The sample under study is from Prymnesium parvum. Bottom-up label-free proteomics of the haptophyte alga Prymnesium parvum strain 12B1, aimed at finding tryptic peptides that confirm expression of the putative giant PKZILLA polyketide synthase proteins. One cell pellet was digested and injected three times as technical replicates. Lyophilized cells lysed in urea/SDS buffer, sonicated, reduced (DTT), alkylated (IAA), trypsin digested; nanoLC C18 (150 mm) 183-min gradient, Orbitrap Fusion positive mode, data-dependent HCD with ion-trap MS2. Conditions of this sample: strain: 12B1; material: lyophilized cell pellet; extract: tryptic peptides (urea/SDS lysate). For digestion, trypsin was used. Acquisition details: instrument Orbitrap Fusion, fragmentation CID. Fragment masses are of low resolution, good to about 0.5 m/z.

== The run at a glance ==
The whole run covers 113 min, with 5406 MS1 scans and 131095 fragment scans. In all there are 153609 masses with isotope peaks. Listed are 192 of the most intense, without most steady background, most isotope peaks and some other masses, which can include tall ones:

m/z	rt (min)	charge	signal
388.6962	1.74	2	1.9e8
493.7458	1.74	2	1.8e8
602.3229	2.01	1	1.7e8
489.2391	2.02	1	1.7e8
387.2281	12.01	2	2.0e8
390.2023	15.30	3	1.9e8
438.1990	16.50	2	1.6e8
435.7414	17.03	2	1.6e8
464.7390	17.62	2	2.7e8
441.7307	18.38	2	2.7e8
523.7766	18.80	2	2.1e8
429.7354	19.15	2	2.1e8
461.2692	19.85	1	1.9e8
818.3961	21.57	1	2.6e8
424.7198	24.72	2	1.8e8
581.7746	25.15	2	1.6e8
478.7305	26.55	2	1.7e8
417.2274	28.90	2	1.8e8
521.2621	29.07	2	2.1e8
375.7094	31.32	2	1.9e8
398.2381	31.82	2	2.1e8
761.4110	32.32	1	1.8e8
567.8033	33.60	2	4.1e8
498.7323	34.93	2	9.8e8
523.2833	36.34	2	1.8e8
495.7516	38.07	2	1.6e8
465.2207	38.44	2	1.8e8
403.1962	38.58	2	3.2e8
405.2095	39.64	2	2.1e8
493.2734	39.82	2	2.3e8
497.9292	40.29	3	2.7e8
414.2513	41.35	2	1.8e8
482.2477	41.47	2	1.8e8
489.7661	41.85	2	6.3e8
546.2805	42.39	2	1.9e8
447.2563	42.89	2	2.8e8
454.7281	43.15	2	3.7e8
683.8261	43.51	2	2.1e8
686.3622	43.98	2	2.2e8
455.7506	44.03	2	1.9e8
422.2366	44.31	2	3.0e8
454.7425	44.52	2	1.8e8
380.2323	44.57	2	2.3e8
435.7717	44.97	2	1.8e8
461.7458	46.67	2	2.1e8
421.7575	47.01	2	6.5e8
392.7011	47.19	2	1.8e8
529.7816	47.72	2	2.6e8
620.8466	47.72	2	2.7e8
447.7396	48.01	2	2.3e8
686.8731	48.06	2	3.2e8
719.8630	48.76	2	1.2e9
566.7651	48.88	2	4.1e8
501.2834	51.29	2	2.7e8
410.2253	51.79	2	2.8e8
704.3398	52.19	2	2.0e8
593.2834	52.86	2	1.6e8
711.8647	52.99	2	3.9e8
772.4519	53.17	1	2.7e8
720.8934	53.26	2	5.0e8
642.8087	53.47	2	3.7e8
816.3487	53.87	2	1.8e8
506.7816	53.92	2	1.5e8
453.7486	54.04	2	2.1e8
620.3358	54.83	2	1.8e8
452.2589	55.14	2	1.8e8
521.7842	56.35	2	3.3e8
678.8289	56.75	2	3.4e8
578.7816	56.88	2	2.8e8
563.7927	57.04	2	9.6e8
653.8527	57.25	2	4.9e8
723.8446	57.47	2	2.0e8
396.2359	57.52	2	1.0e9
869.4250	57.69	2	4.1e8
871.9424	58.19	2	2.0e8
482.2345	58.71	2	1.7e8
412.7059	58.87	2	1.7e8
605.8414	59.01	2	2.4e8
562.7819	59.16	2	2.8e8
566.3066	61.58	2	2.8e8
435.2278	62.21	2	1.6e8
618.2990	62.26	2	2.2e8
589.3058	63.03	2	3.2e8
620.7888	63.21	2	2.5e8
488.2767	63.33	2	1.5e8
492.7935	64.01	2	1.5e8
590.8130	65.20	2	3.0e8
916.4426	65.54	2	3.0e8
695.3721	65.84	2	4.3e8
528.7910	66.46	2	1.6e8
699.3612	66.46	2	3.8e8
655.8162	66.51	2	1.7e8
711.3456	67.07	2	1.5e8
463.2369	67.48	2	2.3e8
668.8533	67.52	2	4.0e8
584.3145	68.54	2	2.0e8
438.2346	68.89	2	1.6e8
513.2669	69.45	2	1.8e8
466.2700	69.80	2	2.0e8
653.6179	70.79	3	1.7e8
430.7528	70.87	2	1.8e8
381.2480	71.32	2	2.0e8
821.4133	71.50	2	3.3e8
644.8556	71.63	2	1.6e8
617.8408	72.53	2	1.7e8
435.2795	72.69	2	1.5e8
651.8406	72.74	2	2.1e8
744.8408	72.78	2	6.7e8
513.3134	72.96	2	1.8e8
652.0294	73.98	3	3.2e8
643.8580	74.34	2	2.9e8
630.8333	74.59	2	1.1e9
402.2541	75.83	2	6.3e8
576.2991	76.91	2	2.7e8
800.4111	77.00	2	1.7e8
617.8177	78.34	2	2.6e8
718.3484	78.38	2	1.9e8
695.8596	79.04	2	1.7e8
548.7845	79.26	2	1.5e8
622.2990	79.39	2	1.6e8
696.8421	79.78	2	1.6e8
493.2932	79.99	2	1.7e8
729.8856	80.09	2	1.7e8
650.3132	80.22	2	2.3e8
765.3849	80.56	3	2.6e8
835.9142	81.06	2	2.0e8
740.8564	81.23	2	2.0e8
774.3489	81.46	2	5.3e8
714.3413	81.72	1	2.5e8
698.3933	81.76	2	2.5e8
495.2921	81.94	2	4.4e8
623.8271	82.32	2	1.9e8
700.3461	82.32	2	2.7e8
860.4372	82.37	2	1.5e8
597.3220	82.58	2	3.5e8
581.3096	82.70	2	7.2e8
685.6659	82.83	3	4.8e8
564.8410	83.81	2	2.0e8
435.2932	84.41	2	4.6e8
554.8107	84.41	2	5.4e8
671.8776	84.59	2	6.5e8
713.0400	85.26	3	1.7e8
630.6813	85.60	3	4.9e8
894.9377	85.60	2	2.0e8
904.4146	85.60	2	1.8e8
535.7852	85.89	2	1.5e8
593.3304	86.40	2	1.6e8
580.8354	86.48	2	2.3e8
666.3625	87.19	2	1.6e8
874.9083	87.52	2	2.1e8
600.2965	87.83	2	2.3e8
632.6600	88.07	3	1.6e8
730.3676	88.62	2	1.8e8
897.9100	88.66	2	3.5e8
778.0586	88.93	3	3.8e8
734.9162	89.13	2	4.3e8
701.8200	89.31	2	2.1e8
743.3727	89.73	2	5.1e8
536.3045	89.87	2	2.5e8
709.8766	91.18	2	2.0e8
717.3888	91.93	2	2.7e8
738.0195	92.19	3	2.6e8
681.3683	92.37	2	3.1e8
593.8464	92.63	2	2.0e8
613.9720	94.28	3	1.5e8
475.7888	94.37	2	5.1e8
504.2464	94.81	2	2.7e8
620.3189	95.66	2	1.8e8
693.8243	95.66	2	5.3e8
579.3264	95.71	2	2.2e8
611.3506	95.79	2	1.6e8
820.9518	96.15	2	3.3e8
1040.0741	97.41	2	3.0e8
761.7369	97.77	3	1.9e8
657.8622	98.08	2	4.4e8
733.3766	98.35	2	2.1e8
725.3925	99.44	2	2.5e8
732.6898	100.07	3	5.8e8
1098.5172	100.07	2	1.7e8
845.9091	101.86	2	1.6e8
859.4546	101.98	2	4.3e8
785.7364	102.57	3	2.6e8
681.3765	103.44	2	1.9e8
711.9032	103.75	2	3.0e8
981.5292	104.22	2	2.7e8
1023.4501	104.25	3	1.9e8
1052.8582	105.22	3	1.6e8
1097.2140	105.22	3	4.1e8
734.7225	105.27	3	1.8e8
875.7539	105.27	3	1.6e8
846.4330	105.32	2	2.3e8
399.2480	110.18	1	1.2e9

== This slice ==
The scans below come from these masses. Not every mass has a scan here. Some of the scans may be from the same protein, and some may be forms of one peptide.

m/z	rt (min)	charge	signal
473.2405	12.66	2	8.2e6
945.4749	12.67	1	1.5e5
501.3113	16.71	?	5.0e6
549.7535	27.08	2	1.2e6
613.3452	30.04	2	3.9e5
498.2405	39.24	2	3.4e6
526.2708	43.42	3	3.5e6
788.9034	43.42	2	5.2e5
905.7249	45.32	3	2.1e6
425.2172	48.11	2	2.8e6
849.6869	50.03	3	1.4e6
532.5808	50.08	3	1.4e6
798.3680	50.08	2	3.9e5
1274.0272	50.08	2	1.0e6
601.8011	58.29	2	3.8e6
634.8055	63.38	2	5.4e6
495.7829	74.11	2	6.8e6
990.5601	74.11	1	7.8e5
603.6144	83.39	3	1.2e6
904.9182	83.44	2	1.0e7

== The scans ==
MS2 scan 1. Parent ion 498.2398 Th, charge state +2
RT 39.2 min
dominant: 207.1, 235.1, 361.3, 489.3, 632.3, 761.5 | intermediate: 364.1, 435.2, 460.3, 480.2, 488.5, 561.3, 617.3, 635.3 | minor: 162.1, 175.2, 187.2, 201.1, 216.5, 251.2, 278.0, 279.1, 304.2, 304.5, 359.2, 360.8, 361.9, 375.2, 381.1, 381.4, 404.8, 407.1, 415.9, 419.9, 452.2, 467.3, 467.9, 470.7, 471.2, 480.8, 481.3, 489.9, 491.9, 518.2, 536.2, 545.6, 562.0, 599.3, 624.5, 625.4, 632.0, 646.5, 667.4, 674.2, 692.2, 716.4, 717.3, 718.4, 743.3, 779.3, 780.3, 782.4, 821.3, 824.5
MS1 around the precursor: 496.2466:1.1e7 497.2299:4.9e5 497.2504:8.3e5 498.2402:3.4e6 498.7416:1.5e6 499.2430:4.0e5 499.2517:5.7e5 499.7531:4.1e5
Assignments:
175.2: y1 +R
304.2: y2 +E
361.3: y3 +G
460.3: y4 +V
561.3: y5 +T
632.3: y6 +A
761.5: y7 +E
235.1: b2 +SF
364.1: b3 +E
435.2: b4 +A
536.2: b5 +T
635.3: b6 +V
692.2: b7 +G
821.3: b8 +E
518.2: b5-H2O
617.3: b6-H2O
674.2: b7-H2O
207.1: a2
489.3: precursor-H2O^2
Proposed peptide: SFEATVGER - 99%
From: GrpE protein homolog (AB1Y20_021908, A0AB34JGC2)

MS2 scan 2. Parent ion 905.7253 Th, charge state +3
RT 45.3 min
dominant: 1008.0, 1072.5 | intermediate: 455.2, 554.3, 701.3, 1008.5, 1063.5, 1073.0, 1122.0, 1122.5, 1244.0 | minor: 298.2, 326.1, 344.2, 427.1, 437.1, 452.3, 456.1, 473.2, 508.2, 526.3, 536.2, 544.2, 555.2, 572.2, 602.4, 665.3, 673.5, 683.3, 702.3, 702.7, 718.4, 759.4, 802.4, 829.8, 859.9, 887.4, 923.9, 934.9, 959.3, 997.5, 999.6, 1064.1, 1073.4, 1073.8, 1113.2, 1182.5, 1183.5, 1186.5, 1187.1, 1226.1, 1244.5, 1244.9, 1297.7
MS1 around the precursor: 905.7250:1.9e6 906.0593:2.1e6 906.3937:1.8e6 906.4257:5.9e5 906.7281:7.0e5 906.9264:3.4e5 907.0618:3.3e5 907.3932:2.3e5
Assignments:
718.4: y6
702.7: y12^2
859.9: y15^2 +DAQ
1008.0: y18^2 +PAQ
1072.5: y19^2 +E
1122.0: y20^2 +V
1186.5: y21^2 +E
1244.0: y22^2 +D
829.8: y22^3
344.2: b3 +EVD
473.2: b4 +E
572.2: b5 +V
701.3: b6 +E
1063.5: y19-H2O^2
326.1: b3-H2O
455.2: b4-H2O
554.3: b5-H2O
683.3: b6-H2O
544.2: a5
456.1: b4-H2O iso1
555.2: b5-H2O iso1
702.3: b6 iso1
Proposed peptide: EVDEVEPAQDAQNEEEGKPESEKE - 99%
From: GrpE protein homolog (AB1Y20_021908, A0AB34JGC2)

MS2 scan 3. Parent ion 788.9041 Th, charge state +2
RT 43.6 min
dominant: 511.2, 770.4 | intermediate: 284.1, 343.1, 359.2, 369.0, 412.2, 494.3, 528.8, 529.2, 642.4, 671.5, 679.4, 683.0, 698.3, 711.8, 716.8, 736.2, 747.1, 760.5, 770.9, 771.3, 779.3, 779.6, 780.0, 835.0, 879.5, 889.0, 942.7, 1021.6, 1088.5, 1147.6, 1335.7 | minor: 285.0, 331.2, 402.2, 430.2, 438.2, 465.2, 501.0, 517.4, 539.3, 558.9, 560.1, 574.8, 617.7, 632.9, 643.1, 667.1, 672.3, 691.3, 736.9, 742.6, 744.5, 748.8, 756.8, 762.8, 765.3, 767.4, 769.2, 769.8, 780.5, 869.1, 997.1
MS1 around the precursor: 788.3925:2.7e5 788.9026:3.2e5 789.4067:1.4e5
Assignments:
284.1: y2 +HK
494.3: y4 +PI
679.4: y6 +AN
879.5: y8 +AE
1021.6: y10 +AA
511.2: y10^2
632.9: y12^2 +NE
1335.7: y13 +A
698.3: b7
539.3: b5-NH3
780.0: precursor-H2O^2
Proposed peptide: LQANEAAAEANPIHK - 99%
From: GrpE protein homolog (AB1Y20_021908, A0AB34JGC2)

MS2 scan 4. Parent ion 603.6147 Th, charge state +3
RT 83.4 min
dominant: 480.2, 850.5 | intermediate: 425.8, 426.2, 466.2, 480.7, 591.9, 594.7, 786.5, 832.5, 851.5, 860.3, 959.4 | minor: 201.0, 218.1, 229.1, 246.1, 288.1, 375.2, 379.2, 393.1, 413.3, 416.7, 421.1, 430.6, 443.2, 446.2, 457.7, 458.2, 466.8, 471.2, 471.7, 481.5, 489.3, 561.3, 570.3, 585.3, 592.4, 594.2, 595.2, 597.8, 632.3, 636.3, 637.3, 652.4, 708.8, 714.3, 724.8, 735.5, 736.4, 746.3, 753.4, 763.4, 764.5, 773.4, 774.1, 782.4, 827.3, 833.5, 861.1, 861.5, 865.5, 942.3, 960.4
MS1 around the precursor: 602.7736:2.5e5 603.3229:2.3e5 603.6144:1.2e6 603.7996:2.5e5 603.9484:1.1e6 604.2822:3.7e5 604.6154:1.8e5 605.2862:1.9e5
Assignments:
489.3: y4
652.4: y5 +Y
753.4: y6 +T
850.5: y7 +P
425.8: y7^2
782.4: y13^2
246.1: b2 +NM
375.2: b3 +E
561.3: b4 +W
632.3: b5 +A
746.3: b6 +N
860.3: b7 +N
430.6: b7^2
959.4: b8 +V
480.2: b8^2
736.4: y6-NH3
832.5: y7-H2O
466.2: y8-H2O^2
229.1: b2-NH3
218.1: a2
833.5: y7-H2O iso1
851.5: y7 iso1
861.1: b7 iso1
960.4: b8 iso1
Proposed peptide: NMEWANNVPTYQVSR - 99%
From: Dihydrolipoamide acetyltransferase component of pyruvate dehydrogenase complex (AB1Y20_011740, A0AB34II98)

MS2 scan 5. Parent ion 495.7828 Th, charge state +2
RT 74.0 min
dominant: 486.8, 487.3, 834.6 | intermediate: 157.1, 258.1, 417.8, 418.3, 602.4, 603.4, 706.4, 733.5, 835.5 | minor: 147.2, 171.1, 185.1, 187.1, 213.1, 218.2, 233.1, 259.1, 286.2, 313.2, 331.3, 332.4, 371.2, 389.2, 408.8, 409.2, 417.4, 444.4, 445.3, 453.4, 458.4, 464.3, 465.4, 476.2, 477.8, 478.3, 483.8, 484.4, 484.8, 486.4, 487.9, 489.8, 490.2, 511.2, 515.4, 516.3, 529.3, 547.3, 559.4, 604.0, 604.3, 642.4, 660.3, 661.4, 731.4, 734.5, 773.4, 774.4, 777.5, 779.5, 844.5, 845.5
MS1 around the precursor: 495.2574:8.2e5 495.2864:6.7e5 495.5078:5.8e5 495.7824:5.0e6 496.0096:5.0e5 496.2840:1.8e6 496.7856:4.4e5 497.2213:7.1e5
Assignments:
147.2: y1 +K
218.2: y2 +A
331.3: y3 +L
444.4: y4 +L
515.4: y5 +A
602.4: y6 +S
733.5: y7 +M
834.6: y8 +T
417.8: y8^2
157.1: b2 +GV
258.1: b3 +T
389.2: b4 +M
476.2: b5 +S
547.3: b6 +A
660.3: b7 +L
773.4: b8 +L
844.5: b9 +A
313.2: y3-H2O
371.2: b4-H2O
486.8: precursor-H2O^2
445.3: y4 iso1
516.3: y5 iso1
603.4: y6 iso1
661.4: b7 iso1
734.5: y7 iso1
774.4: b8 iso1
835.5: y8 iso1
845.5: b9 iso1
Proposed peptide: GVTMSALLAK - 99%
From: Dihydrolipoamide acetyltransferase component of pyruvate dehydrogenase complex (AB1Y20_011740, A0AB34II98)

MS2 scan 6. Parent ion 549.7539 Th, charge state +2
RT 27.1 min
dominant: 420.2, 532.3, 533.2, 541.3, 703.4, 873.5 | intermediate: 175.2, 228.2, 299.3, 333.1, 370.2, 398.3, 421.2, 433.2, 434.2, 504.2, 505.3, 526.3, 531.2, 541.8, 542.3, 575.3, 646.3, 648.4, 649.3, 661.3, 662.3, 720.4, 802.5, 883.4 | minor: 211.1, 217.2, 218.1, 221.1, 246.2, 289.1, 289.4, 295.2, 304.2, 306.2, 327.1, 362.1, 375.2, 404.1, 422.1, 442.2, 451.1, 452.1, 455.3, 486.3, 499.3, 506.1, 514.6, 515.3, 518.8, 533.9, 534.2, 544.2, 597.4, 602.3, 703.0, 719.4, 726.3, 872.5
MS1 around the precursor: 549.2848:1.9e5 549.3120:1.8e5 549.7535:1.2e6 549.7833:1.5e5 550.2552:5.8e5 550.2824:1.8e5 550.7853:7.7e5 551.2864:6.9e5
Assignments:
175.2: y1 +R
246.2: y2 +A
333.1: y3 +S
420.2: y4 +S
648.4: y6 +VE
719.4: y7 +A
217.2: b2 +ES
451.1: b4 +YA
228.2: y2-H2O
531.2: y5-H2O
362.1: b3-H2O
433.2: b4-H2O
661.3: b6-H2O
532.3: b5-H2O or y5-NH3
Proposed peptide: ESYAVESSAR - 99%
From: STAS domain-containing protein (AB1Y20_006536, A0AB34IYD1)

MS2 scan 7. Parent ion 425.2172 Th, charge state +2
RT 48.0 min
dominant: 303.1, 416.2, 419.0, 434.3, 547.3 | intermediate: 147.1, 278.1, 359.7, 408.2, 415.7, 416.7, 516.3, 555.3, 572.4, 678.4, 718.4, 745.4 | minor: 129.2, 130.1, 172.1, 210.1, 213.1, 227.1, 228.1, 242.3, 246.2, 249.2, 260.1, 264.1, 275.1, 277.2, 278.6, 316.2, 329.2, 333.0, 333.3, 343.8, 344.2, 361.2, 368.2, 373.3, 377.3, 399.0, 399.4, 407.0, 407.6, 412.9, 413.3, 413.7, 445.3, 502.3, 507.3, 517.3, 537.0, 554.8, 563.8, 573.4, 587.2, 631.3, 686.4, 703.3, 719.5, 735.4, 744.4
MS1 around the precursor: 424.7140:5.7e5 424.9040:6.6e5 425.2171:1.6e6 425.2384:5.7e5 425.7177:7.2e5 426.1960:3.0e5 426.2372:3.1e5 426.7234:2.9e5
Assignments:
147.1: y1 +K
246.2: y2 +V
377.3: y3 +M
434.3: y4 +G
547.3: y5 +I
678.4: y6 +M
735.4: y7 +G
172.1: b2 +NG
303.1: b3 +M
703.3: b7
129.2: y1-H2O
130.1: y1-NH3
718.4: y7-NH3
587.2: b6-NH3
686.4: b7-NH3
275.1: a3
445.3: a5
719.5: y7-NH3 iso1
Proposed peptide: NGMIGMVK - 99%
From: Dihydrolipoamide acetyltransferase component of pyruvate dehydrogenase complex (AB1Y20_011740, A0AB34II98)

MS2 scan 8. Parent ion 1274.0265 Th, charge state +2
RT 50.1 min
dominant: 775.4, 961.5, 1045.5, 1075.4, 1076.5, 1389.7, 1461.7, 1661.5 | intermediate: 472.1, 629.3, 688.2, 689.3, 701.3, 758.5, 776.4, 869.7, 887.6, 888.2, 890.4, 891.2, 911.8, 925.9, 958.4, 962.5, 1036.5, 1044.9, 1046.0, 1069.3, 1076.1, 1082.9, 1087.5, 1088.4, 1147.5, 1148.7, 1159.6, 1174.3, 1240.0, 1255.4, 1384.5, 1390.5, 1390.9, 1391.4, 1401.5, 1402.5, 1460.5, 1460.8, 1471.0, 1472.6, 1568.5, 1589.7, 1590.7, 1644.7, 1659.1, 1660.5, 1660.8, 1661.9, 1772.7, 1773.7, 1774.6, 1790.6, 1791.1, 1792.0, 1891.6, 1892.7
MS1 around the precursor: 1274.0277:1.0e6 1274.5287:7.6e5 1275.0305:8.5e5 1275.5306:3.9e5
Assignments:
472.1: y4
688.2: y6 +SE
775.4: y7 +S
890.4: y8 +D
961.5: y9 +A
1075.4: y10 +N
1389.7: y13 +NEA
1460.8: y14 +A
1589.7: y15 +E
1660.8: y16 +A
1044.9: y20^2
1174.3: y22^2 +EE
758.5: b7
887.6: b8 +E
958.4: b9 +A
1087.5: b10 +E
1401.5: b13 +ANE
1472.6: b14 +A
1772.7: b17 +NAD
1069.3: b10-H2O
1255.4: b12-NH3
1384.5: b13-NH3
629.3: a6 or y12-H2O^2
776.4: y7 iso1
891.2: y8 iso1
962.5: y9 iso1
1390.5: y13 iso1
1402.5: b13 iso1
1590.7: y15 iso1
Proposed peptide: EAEEPTTEAEANEANADSSEEAPR - 99%
From: GrpE protein homolog (AB1Y20_021908, A0AB34JGC2)

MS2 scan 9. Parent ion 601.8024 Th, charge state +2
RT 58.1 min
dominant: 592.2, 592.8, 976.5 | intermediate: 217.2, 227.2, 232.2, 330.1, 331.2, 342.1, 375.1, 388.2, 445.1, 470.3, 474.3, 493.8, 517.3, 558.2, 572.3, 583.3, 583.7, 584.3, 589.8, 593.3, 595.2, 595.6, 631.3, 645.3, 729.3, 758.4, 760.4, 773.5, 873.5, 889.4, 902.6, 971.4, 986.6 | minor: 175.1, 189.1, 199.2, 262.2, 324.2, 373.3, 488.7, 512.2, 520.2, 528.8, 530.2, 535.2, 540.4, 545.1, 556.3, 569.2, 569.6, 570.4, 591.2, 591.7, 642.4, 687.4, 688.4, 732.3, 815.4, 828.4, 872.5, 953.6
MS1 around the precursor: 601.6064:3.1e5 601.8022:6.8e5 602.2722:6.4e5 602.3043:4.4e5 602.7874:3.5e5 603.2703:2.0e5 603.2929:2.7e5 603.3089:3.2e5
Assignments:
175.1: y1 +R
232.2: y2 +G
331.2: y3 +V
388.2: y4 +G
517.3: y5 +E
645.3: y6 +Q
758.4: y7 +L
873.5: y8 +D
986.6: y9 +L
493.8: y9^2
217.2: b2 +SE
330.1: b3 +L
445.1: b4 +D
815.4: b7 +LQE
872.5: b8 +G
971.4: b9 +V
540.4: b5-H2O
953.6: b9-H2O
189.1: a2
530.2: a5
558.2: b5 or y10^2
592.8: precursor-H2O^2
Proposed peptide: SELDLQEGVGR - 99%
From: GrpE protein homolog (AB1Y20_021908, A0AB34JGC2)

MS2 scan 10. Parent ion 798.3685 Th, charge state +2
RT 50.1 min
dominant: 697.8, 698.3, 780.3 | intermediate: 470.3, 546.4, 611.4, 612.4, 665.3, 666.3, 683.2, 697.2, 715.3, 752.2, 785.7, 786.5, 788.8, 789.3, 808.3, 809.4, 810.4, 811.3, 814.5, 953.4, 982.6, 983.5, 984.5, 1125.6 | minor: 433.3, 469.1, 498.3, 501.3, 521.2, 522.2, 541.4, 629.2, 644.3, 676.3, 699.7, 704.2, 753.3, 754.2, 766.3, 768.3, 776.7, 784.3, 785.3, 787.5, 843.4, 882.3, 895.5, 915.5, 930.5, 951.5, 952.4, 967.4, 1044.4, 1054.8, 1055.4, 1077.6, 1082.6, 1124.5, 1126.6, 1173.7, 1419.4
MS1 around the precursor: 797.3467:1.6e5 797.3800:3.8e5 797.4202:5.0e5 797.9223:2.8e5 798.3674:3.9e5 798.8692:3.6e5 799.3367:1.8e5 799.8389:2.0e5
Assignments:
546.4: y5
683.2: y6 +H
814.5: y7 +M
915.5: y8 +T
1044.4: y9 +E
1173.7: y10 +E
666.3: y6-NH3
895.5: b8-H2O
789.3: precursor-H2O^2
Proposed peptide: STFSEETMHAQSIK - 90%
From: STAS domain-containing protein (AB1Y20_006536, A0AB34IYD1)

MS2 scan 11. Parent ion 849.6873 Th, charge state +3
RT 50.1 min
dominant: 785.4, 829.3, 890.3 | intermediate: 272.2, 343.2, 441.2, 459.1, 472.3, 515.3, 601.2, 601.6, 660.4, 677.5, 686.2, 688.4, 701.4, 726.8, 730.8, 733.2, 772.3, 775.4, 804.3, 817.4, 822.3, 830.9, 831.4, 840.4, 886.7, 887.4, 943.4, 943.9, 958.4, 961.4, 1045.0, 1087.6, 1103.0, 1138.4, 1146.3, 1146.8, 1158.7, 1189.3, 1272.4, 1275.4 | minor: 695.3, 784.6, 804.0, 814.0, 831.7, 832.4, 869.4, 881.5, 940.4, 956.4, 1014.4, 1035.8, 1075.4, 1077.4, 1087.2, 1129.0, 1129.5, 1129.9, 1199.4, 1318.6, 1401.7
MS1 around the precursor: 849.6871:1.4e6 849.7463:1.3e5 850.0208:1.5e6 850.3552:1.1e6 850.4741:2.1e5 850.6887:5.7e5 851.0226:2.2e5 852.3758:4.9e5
The same neutral mass as scan 8, at another charge and at about the same time. Shared peaks include scan 8's b13, y4, y6, y7, y8, y9, y10 and y20^2.
Assignments:
272.2: y2 +PR
343.2: y3 +A
472.3: y4 +E
601.2: y5 +E
688.4: y6 +S
775.4: y7 +S
890.3: y8 +D
961.4: y9 +A
1075.4: y10 +N
1146.3: y11 +A
1275.4: y12 +E
695.3: y13^2 +N
730.8: y14^2 +A
830.9: y16^2 +AE
1045.0: y20^2
459.1: b4
887.4: b8
958.4: b9 +A
1087.6: b10 +E
1272.4: b12 +AN
1401.7: b13 +E
701.4: b13^2
829.3: b16^2 +ANA
1103.0: b21^2
1138.4: b22^2 +A
943.4: y9-H2O
441.2: b4-H2O
869.4: b8-H2O
940.4: b9-H2O
1129.5: y11-NH3 or b22-H2O^2
Proposed peptide: EAEEPTTEAEANEANADSSEEAPR - 99%
From: GrpE protein homolog (AB1Y20_021908, A0AB34JGC2)

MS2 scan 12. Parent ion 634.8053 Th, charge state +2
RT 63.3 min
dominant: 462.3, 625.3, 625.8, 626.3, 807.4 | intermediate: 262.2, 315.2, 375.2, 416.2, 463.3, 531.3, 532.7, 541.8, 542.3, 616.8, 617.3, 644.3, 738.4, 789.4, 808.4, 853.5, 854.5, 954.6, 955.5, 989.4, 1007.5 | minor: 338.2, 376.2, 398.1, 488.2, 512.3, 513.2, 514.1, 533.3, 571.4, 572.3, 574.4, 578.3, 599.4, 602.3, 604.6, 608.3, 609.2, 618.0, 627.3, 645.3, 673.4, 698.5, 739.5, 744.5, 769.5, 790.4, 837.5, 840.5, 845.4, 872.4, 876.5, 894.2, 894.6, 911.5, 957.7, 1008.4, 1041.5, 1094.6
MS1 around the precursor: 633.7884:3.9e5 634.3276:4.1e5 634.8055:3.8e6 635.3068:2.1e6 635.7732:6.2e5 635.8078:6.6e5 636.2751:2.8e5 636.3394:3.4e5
Assignments:
262.2: y2 +SR
375.2: y3 +L
462.3: y4 +S
625.3: y5 +Y
738.4: y6 +L
853.5: y7 +D
954.6: y8 +T
541.8: y9^2 +Q
599.4: y10^2 +D
315.2: b3 +ADQ
416.2: b4 +T
531.3: b5 +D
644.3: b6 +L
807.4: b7 +Y
1007.5: b9 +SL
1094.6: b10 +S
608.3: y5-NH3
398.1: b4-H2O
513.2: b5-H2O
789.4: b7-H2O
876.5: b8-H2O
989.4: b9-H2O
625.8: precursor-H2O^2
376.2: y3 iso1
463.3: y4 iso1
645.3: b6 iso1
739.5: y6 iso1
808.4: b7 iso1
854.5: y7 iso1
955.5: y8 iso1
1008.4: b9 iso1
Proposed peptide: ADQTDLYSLSR - 99%
From: Dihydrolipoamide acetyltransferase component of pyruvate dehydrogenase complex (AB1Y20_011740, A0AB34II98)

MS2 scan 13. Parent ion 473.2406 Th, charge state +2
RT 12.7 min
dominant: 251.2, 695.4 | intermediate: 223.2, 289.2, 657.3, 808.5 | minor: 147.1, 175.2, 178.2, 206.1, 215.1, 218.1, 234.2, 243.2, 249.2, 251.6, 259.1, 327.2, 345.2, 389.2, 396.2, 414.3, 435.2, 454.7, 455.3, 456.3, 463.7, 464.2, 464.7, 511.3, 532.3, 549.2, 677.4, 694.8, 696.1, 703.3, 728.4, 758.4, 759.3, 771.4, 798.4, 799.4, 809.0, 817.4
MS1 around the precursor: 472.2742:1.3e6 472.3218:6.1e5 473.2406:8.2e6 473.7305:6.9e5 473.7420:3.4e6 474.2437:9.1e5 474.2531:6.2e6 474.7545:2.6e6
Assignments:
147.1: y1 +K
218.1: y2 +A
289.2: y3 +A
532.3: y6 +GAD
695.4: y7 +Y
808.5: y8 +I
251.2: b2 +HI
414.3: b3 +Y
657.3: b6 +GAD
728.4: b7 +A
799.4: b8 +A
396.2: b3-H2O
223.2: a2
771.4: a8
464.2: precursor-H2O^2
Proposed peptide: HIYGADAAK - 99%
From: Dihydrolipoamide acetyltransferase component of pyruvate dehydrogenase complex (AB1Y20_011740, A0AB34II98)

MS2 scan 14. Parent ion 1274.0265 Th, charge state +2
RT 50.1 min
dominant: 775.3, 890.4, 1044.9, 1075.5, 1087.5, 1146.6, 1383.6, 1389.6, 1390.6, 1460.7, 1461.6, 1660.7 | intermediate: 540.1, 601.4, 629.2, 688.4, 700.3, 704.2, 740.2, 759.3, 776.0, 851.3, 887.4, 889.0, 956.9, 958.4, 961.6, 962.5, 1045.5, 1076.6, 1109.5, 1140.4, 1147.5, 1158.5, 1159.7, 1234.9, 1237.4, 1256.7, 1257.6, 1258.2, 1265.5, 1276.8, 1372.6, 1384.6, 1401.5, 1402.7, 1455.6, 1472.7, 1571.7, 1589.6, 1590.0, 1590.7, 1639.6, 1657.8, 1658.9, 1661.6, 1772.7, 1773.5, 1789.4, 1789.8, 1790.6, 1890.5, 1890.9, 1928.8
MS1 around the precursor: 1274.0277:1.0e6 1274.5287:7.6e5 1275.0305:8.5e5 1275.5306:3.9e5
The same precursor as scan 8 and at about the same time. Shared peaks include scan 8's y8, y9, y10, y13, y14, y15, y16 and y20^2.
Assignments:
601.4: y5
688.4: y6 +S
775.3: y7 +S
890.4: y8 +D
961.6: y9 +A
1075.5: y10 +N
1146.6: y11 +A
1389.6: y13 +NE
1460.7: y14 +A
1589.6: y15 +E
1660.7: y16 +A
1789.8: y17 +E
1890.9: y18 +T
1044.9: y20^2 +PT
1109.5: y21^2 +E
887.4: b8
958.4: b9 +A
1087.5: b10 +E
1158.5: b11 +A
1401.5: b13 +NE
1472.7: b14 +A
1657.8: b16 +NA
1772.7: b17 +D
1257.6: y12-H2O
1372.6: y13-NH3
1571.7: y15-H2O
740.2: b7-H2O
1140.4: b11-H2O
1383.6: b13-H2O
1455.6: b14-NH3
1639.6: b16-H2O
1928.8: b19-H2O
629.2: a6 or y12-H2O^2
1076.6: y10 iso1
1147.5: y11 iso1
1384.6: b13-H2O iso1
1390.6: y13 iso1
1461.6: y14 iso1
1658.9: b16 iso1
1661.6: y16 iso1
1773.5: b17 iso1
Proposed peptide: EAEEPTTEAEANEANADSSEEAPR - 99%
From: GrpE protein homolog (AB1Y20_021908, A0AB34JGC2)

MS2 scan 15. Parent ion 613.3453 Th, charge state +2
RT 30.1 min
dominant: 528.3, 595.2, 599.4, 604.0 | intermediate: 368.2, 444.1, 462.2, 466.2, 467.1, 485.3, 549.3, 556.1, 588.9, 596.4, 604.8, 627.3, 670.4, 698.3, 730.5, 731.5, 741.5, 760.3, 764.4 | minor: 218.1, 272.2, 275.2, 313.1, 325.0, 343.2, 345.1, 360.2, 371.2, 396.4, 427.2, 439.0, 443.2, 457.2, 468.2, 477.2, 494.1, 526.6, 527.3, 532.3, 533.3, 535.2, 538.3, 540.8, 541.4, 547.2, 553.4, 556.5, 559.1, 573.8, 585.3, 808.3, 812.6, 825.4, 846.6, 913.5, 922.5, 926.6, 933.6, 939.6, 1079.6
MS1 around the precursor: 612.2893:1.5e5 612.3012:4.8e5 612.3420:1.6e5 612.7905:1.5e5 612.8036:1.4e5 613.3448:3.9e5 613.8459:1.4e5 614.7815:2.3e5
Assignments:
218.1: y2 +AK
360.2: y4 +AA
528.3: y6 +PA
599.4: y7 +A
670.4: y8 +A
741.5: y9 +A
371.2: y9^2
913.5: y11 +TA
313.1: b4
485.3: b6 +TA
627.3: b8 +AA
698.3: b9 +A
1079.6: b14
272.2: y3-NH3
343.2: y4-NH3
396.4: b5-H2O
538.3: b7-H2O
604.0: precursor-H2O^2
Proposed peptide: AVAATAAAAPAAAAK - 99%
From: Dihydrolipoamide acetyltransferase component of pyruvate dehydrogenase complex (AB1Y20_011740, A0AB34II98)

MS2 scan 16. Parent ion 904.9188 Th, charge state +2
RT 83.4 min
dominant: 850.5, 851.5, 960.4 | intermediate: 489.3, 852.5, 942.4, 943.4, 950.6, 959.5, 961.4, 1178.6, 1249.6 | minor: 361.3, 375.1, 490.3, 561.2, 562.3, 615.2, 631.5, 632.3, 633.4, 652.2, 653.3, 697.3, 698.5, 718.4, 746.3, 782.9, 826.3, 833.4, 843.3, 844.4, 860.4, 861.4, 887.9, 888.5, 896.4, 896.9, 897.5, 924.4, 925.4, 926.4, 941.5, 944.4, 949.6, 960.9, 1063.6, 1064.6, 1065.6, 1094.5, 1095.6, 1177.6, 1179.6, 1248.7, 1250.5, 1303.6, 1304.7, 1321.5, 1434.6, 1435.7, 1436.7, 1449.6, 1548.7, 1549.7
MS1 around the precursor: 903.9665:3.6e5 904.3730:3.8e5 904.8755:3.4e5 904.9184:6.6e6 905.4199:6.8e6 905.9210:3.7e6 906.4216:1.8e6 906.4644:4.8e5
Same neutral mass as scan 4, at another charge and at about the same time. Recurring here: scan 4's b3, b4, b5, b6, b7, b8, y4 and y7.
Assignments:
361.3: y3 +VSR
489.3: y4 +Q
850.5: y7 +PTY
949.6: y8 +V
1063.6: y9 +N
1177.6: y10 +N
1248.7: y11 +A
1434.6: y12 +W
375.1: b3 +NME
561.2: b4 +W
632.3: b5 +A
746.3: b6 +N
860.4: b7 +N
959.5: b8 +V
833.4: y7-NH3
615.2: b5-NH3
843.3: b7-NH3
941.5: b8-H2O
942.4: b8-NH3
1303.6: b11-NH3
490.3: y4 iso1
1304.7: b11-NH3 iso1
Proposed peptide: NMEWANNVPTYQVSR - 99%
From: Dihydrolipoamide acetyltransferase component of pyruvate dehydrogenase complex (AB1Y20_011740, A0AB34II98)

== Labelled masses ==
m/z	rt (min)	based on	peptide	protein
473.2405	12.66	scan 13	HIYGADAAK	Dihydrolipoamide acetyltransferase component of pyruvate dehydrogenase complex (A0AB34II98)
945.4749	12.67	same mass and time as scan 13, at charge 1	HIYGADAAK	Dihydrolipoamide acetyltransferase component of pyruvate dehydrogenase complex (A0AB34II98)
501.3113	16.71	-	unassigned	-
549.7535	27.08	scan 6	ESYAVESSAR	STAS domain-containing protein (A0AB34IYD1)
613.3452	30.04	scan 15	AVAATAAAAPAAAAK	Dihydrolipoamide acetyltransferase component of pyruvate dehydrogenase complex (A0AB34II98)
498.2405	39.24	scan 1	SFEATVGER	GrpE protein homolog (A0AB34JGC2)
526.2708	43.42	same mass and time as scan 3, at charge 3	LQANEAAAEANPIHK	GrpE protein homolog (A0AB34JGC2)
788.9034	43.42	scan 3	LQANEAAAEANPIHK	GrpE protein homolog (A0AB34JGC2)
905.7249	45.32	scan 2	EVDEVEPAQDAQNEEEGKPESEKE	GrpE protein homolog (A0AB34JGC2)
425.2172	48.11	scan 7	NGMIGMVK	Dihydrolipoamide acetyltransferase component of pyruvate dehydrogenase complex (A0AB34II98)
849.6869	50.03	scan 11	EAEEPTTEAEANEANADSSEEAPR	GrpE protein homolog (A0AB34JGC2)
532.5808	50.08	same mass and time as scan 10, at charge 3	STFSEETMHAQSIK	STAS domain-containing protein (A0AB34IYD1)
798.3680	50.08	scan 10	STFSEETMHAQSIK	STAS domain-containing protein (A0AB34IYD1)
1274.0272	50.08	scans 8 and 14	EAEEPTTEAEANEANADSSEEAPR	GrpE protein homolog (A0AB34JGC2)
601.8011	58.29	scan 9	SELDLQEGVGR	GrpE protein homolog (A0AB34JGC2)
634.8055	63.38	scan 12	ADQTDLYSLSR	Dihydrolipoamide acetyltransferase component of pyruvate dehydrogenase complex (A0AB34II98)
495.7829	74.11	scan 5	GVTMSALLAK	Dihydrolipoamide acetyltransferase component of pyruvate dehydrogenase complex (A0AB34II98)
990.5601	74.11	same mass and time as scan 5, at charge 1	GVTMSALLAK	Dihydrolipoamide acetyltransferase component of pyruvate dehydrogenase complex (A0AB34II98)
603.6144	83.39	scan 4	NMEWANNVPTYQVSR	Dihydrolipoamide acetyltransferase component of pyruvate dehydrogenase complex (A0AB34II98)
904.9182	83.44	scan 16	NMEWANNVPTYQVSR	Dihydrolipoamide acetyltransferase component of pyruvate dehydrogenase complex (A0AB34II98)

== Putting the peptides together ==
- Scans 1, 2, 3, 8, 9, 11 and 14: 5 peptides of GrpE protein homolog (AB1Y20_021908, A0AB34JGC2). These scans cover residues 53-76, 133-143, 160-174, 194-202 and 259-282 of its 282 residues.
- Scans 4, 5, 7, 12, 13, 15 and 16: 6 peptides of Dihydrolipoamide acetyltransferase component of pyruvate dehydrogenase complex (AB1Y20_011740, A0AB34II98). These scans cover residues 383-397, 422-436, 454-463, 511-521, 594-601 and 613-621 of its 639 residues.
- Scans 6 and 10: 2 peptides of STAS domain-containing protein (AB1Y20_006536, A0AB34IYD1). These scans cover residues 197-210 and 294-303 of its 966 residues.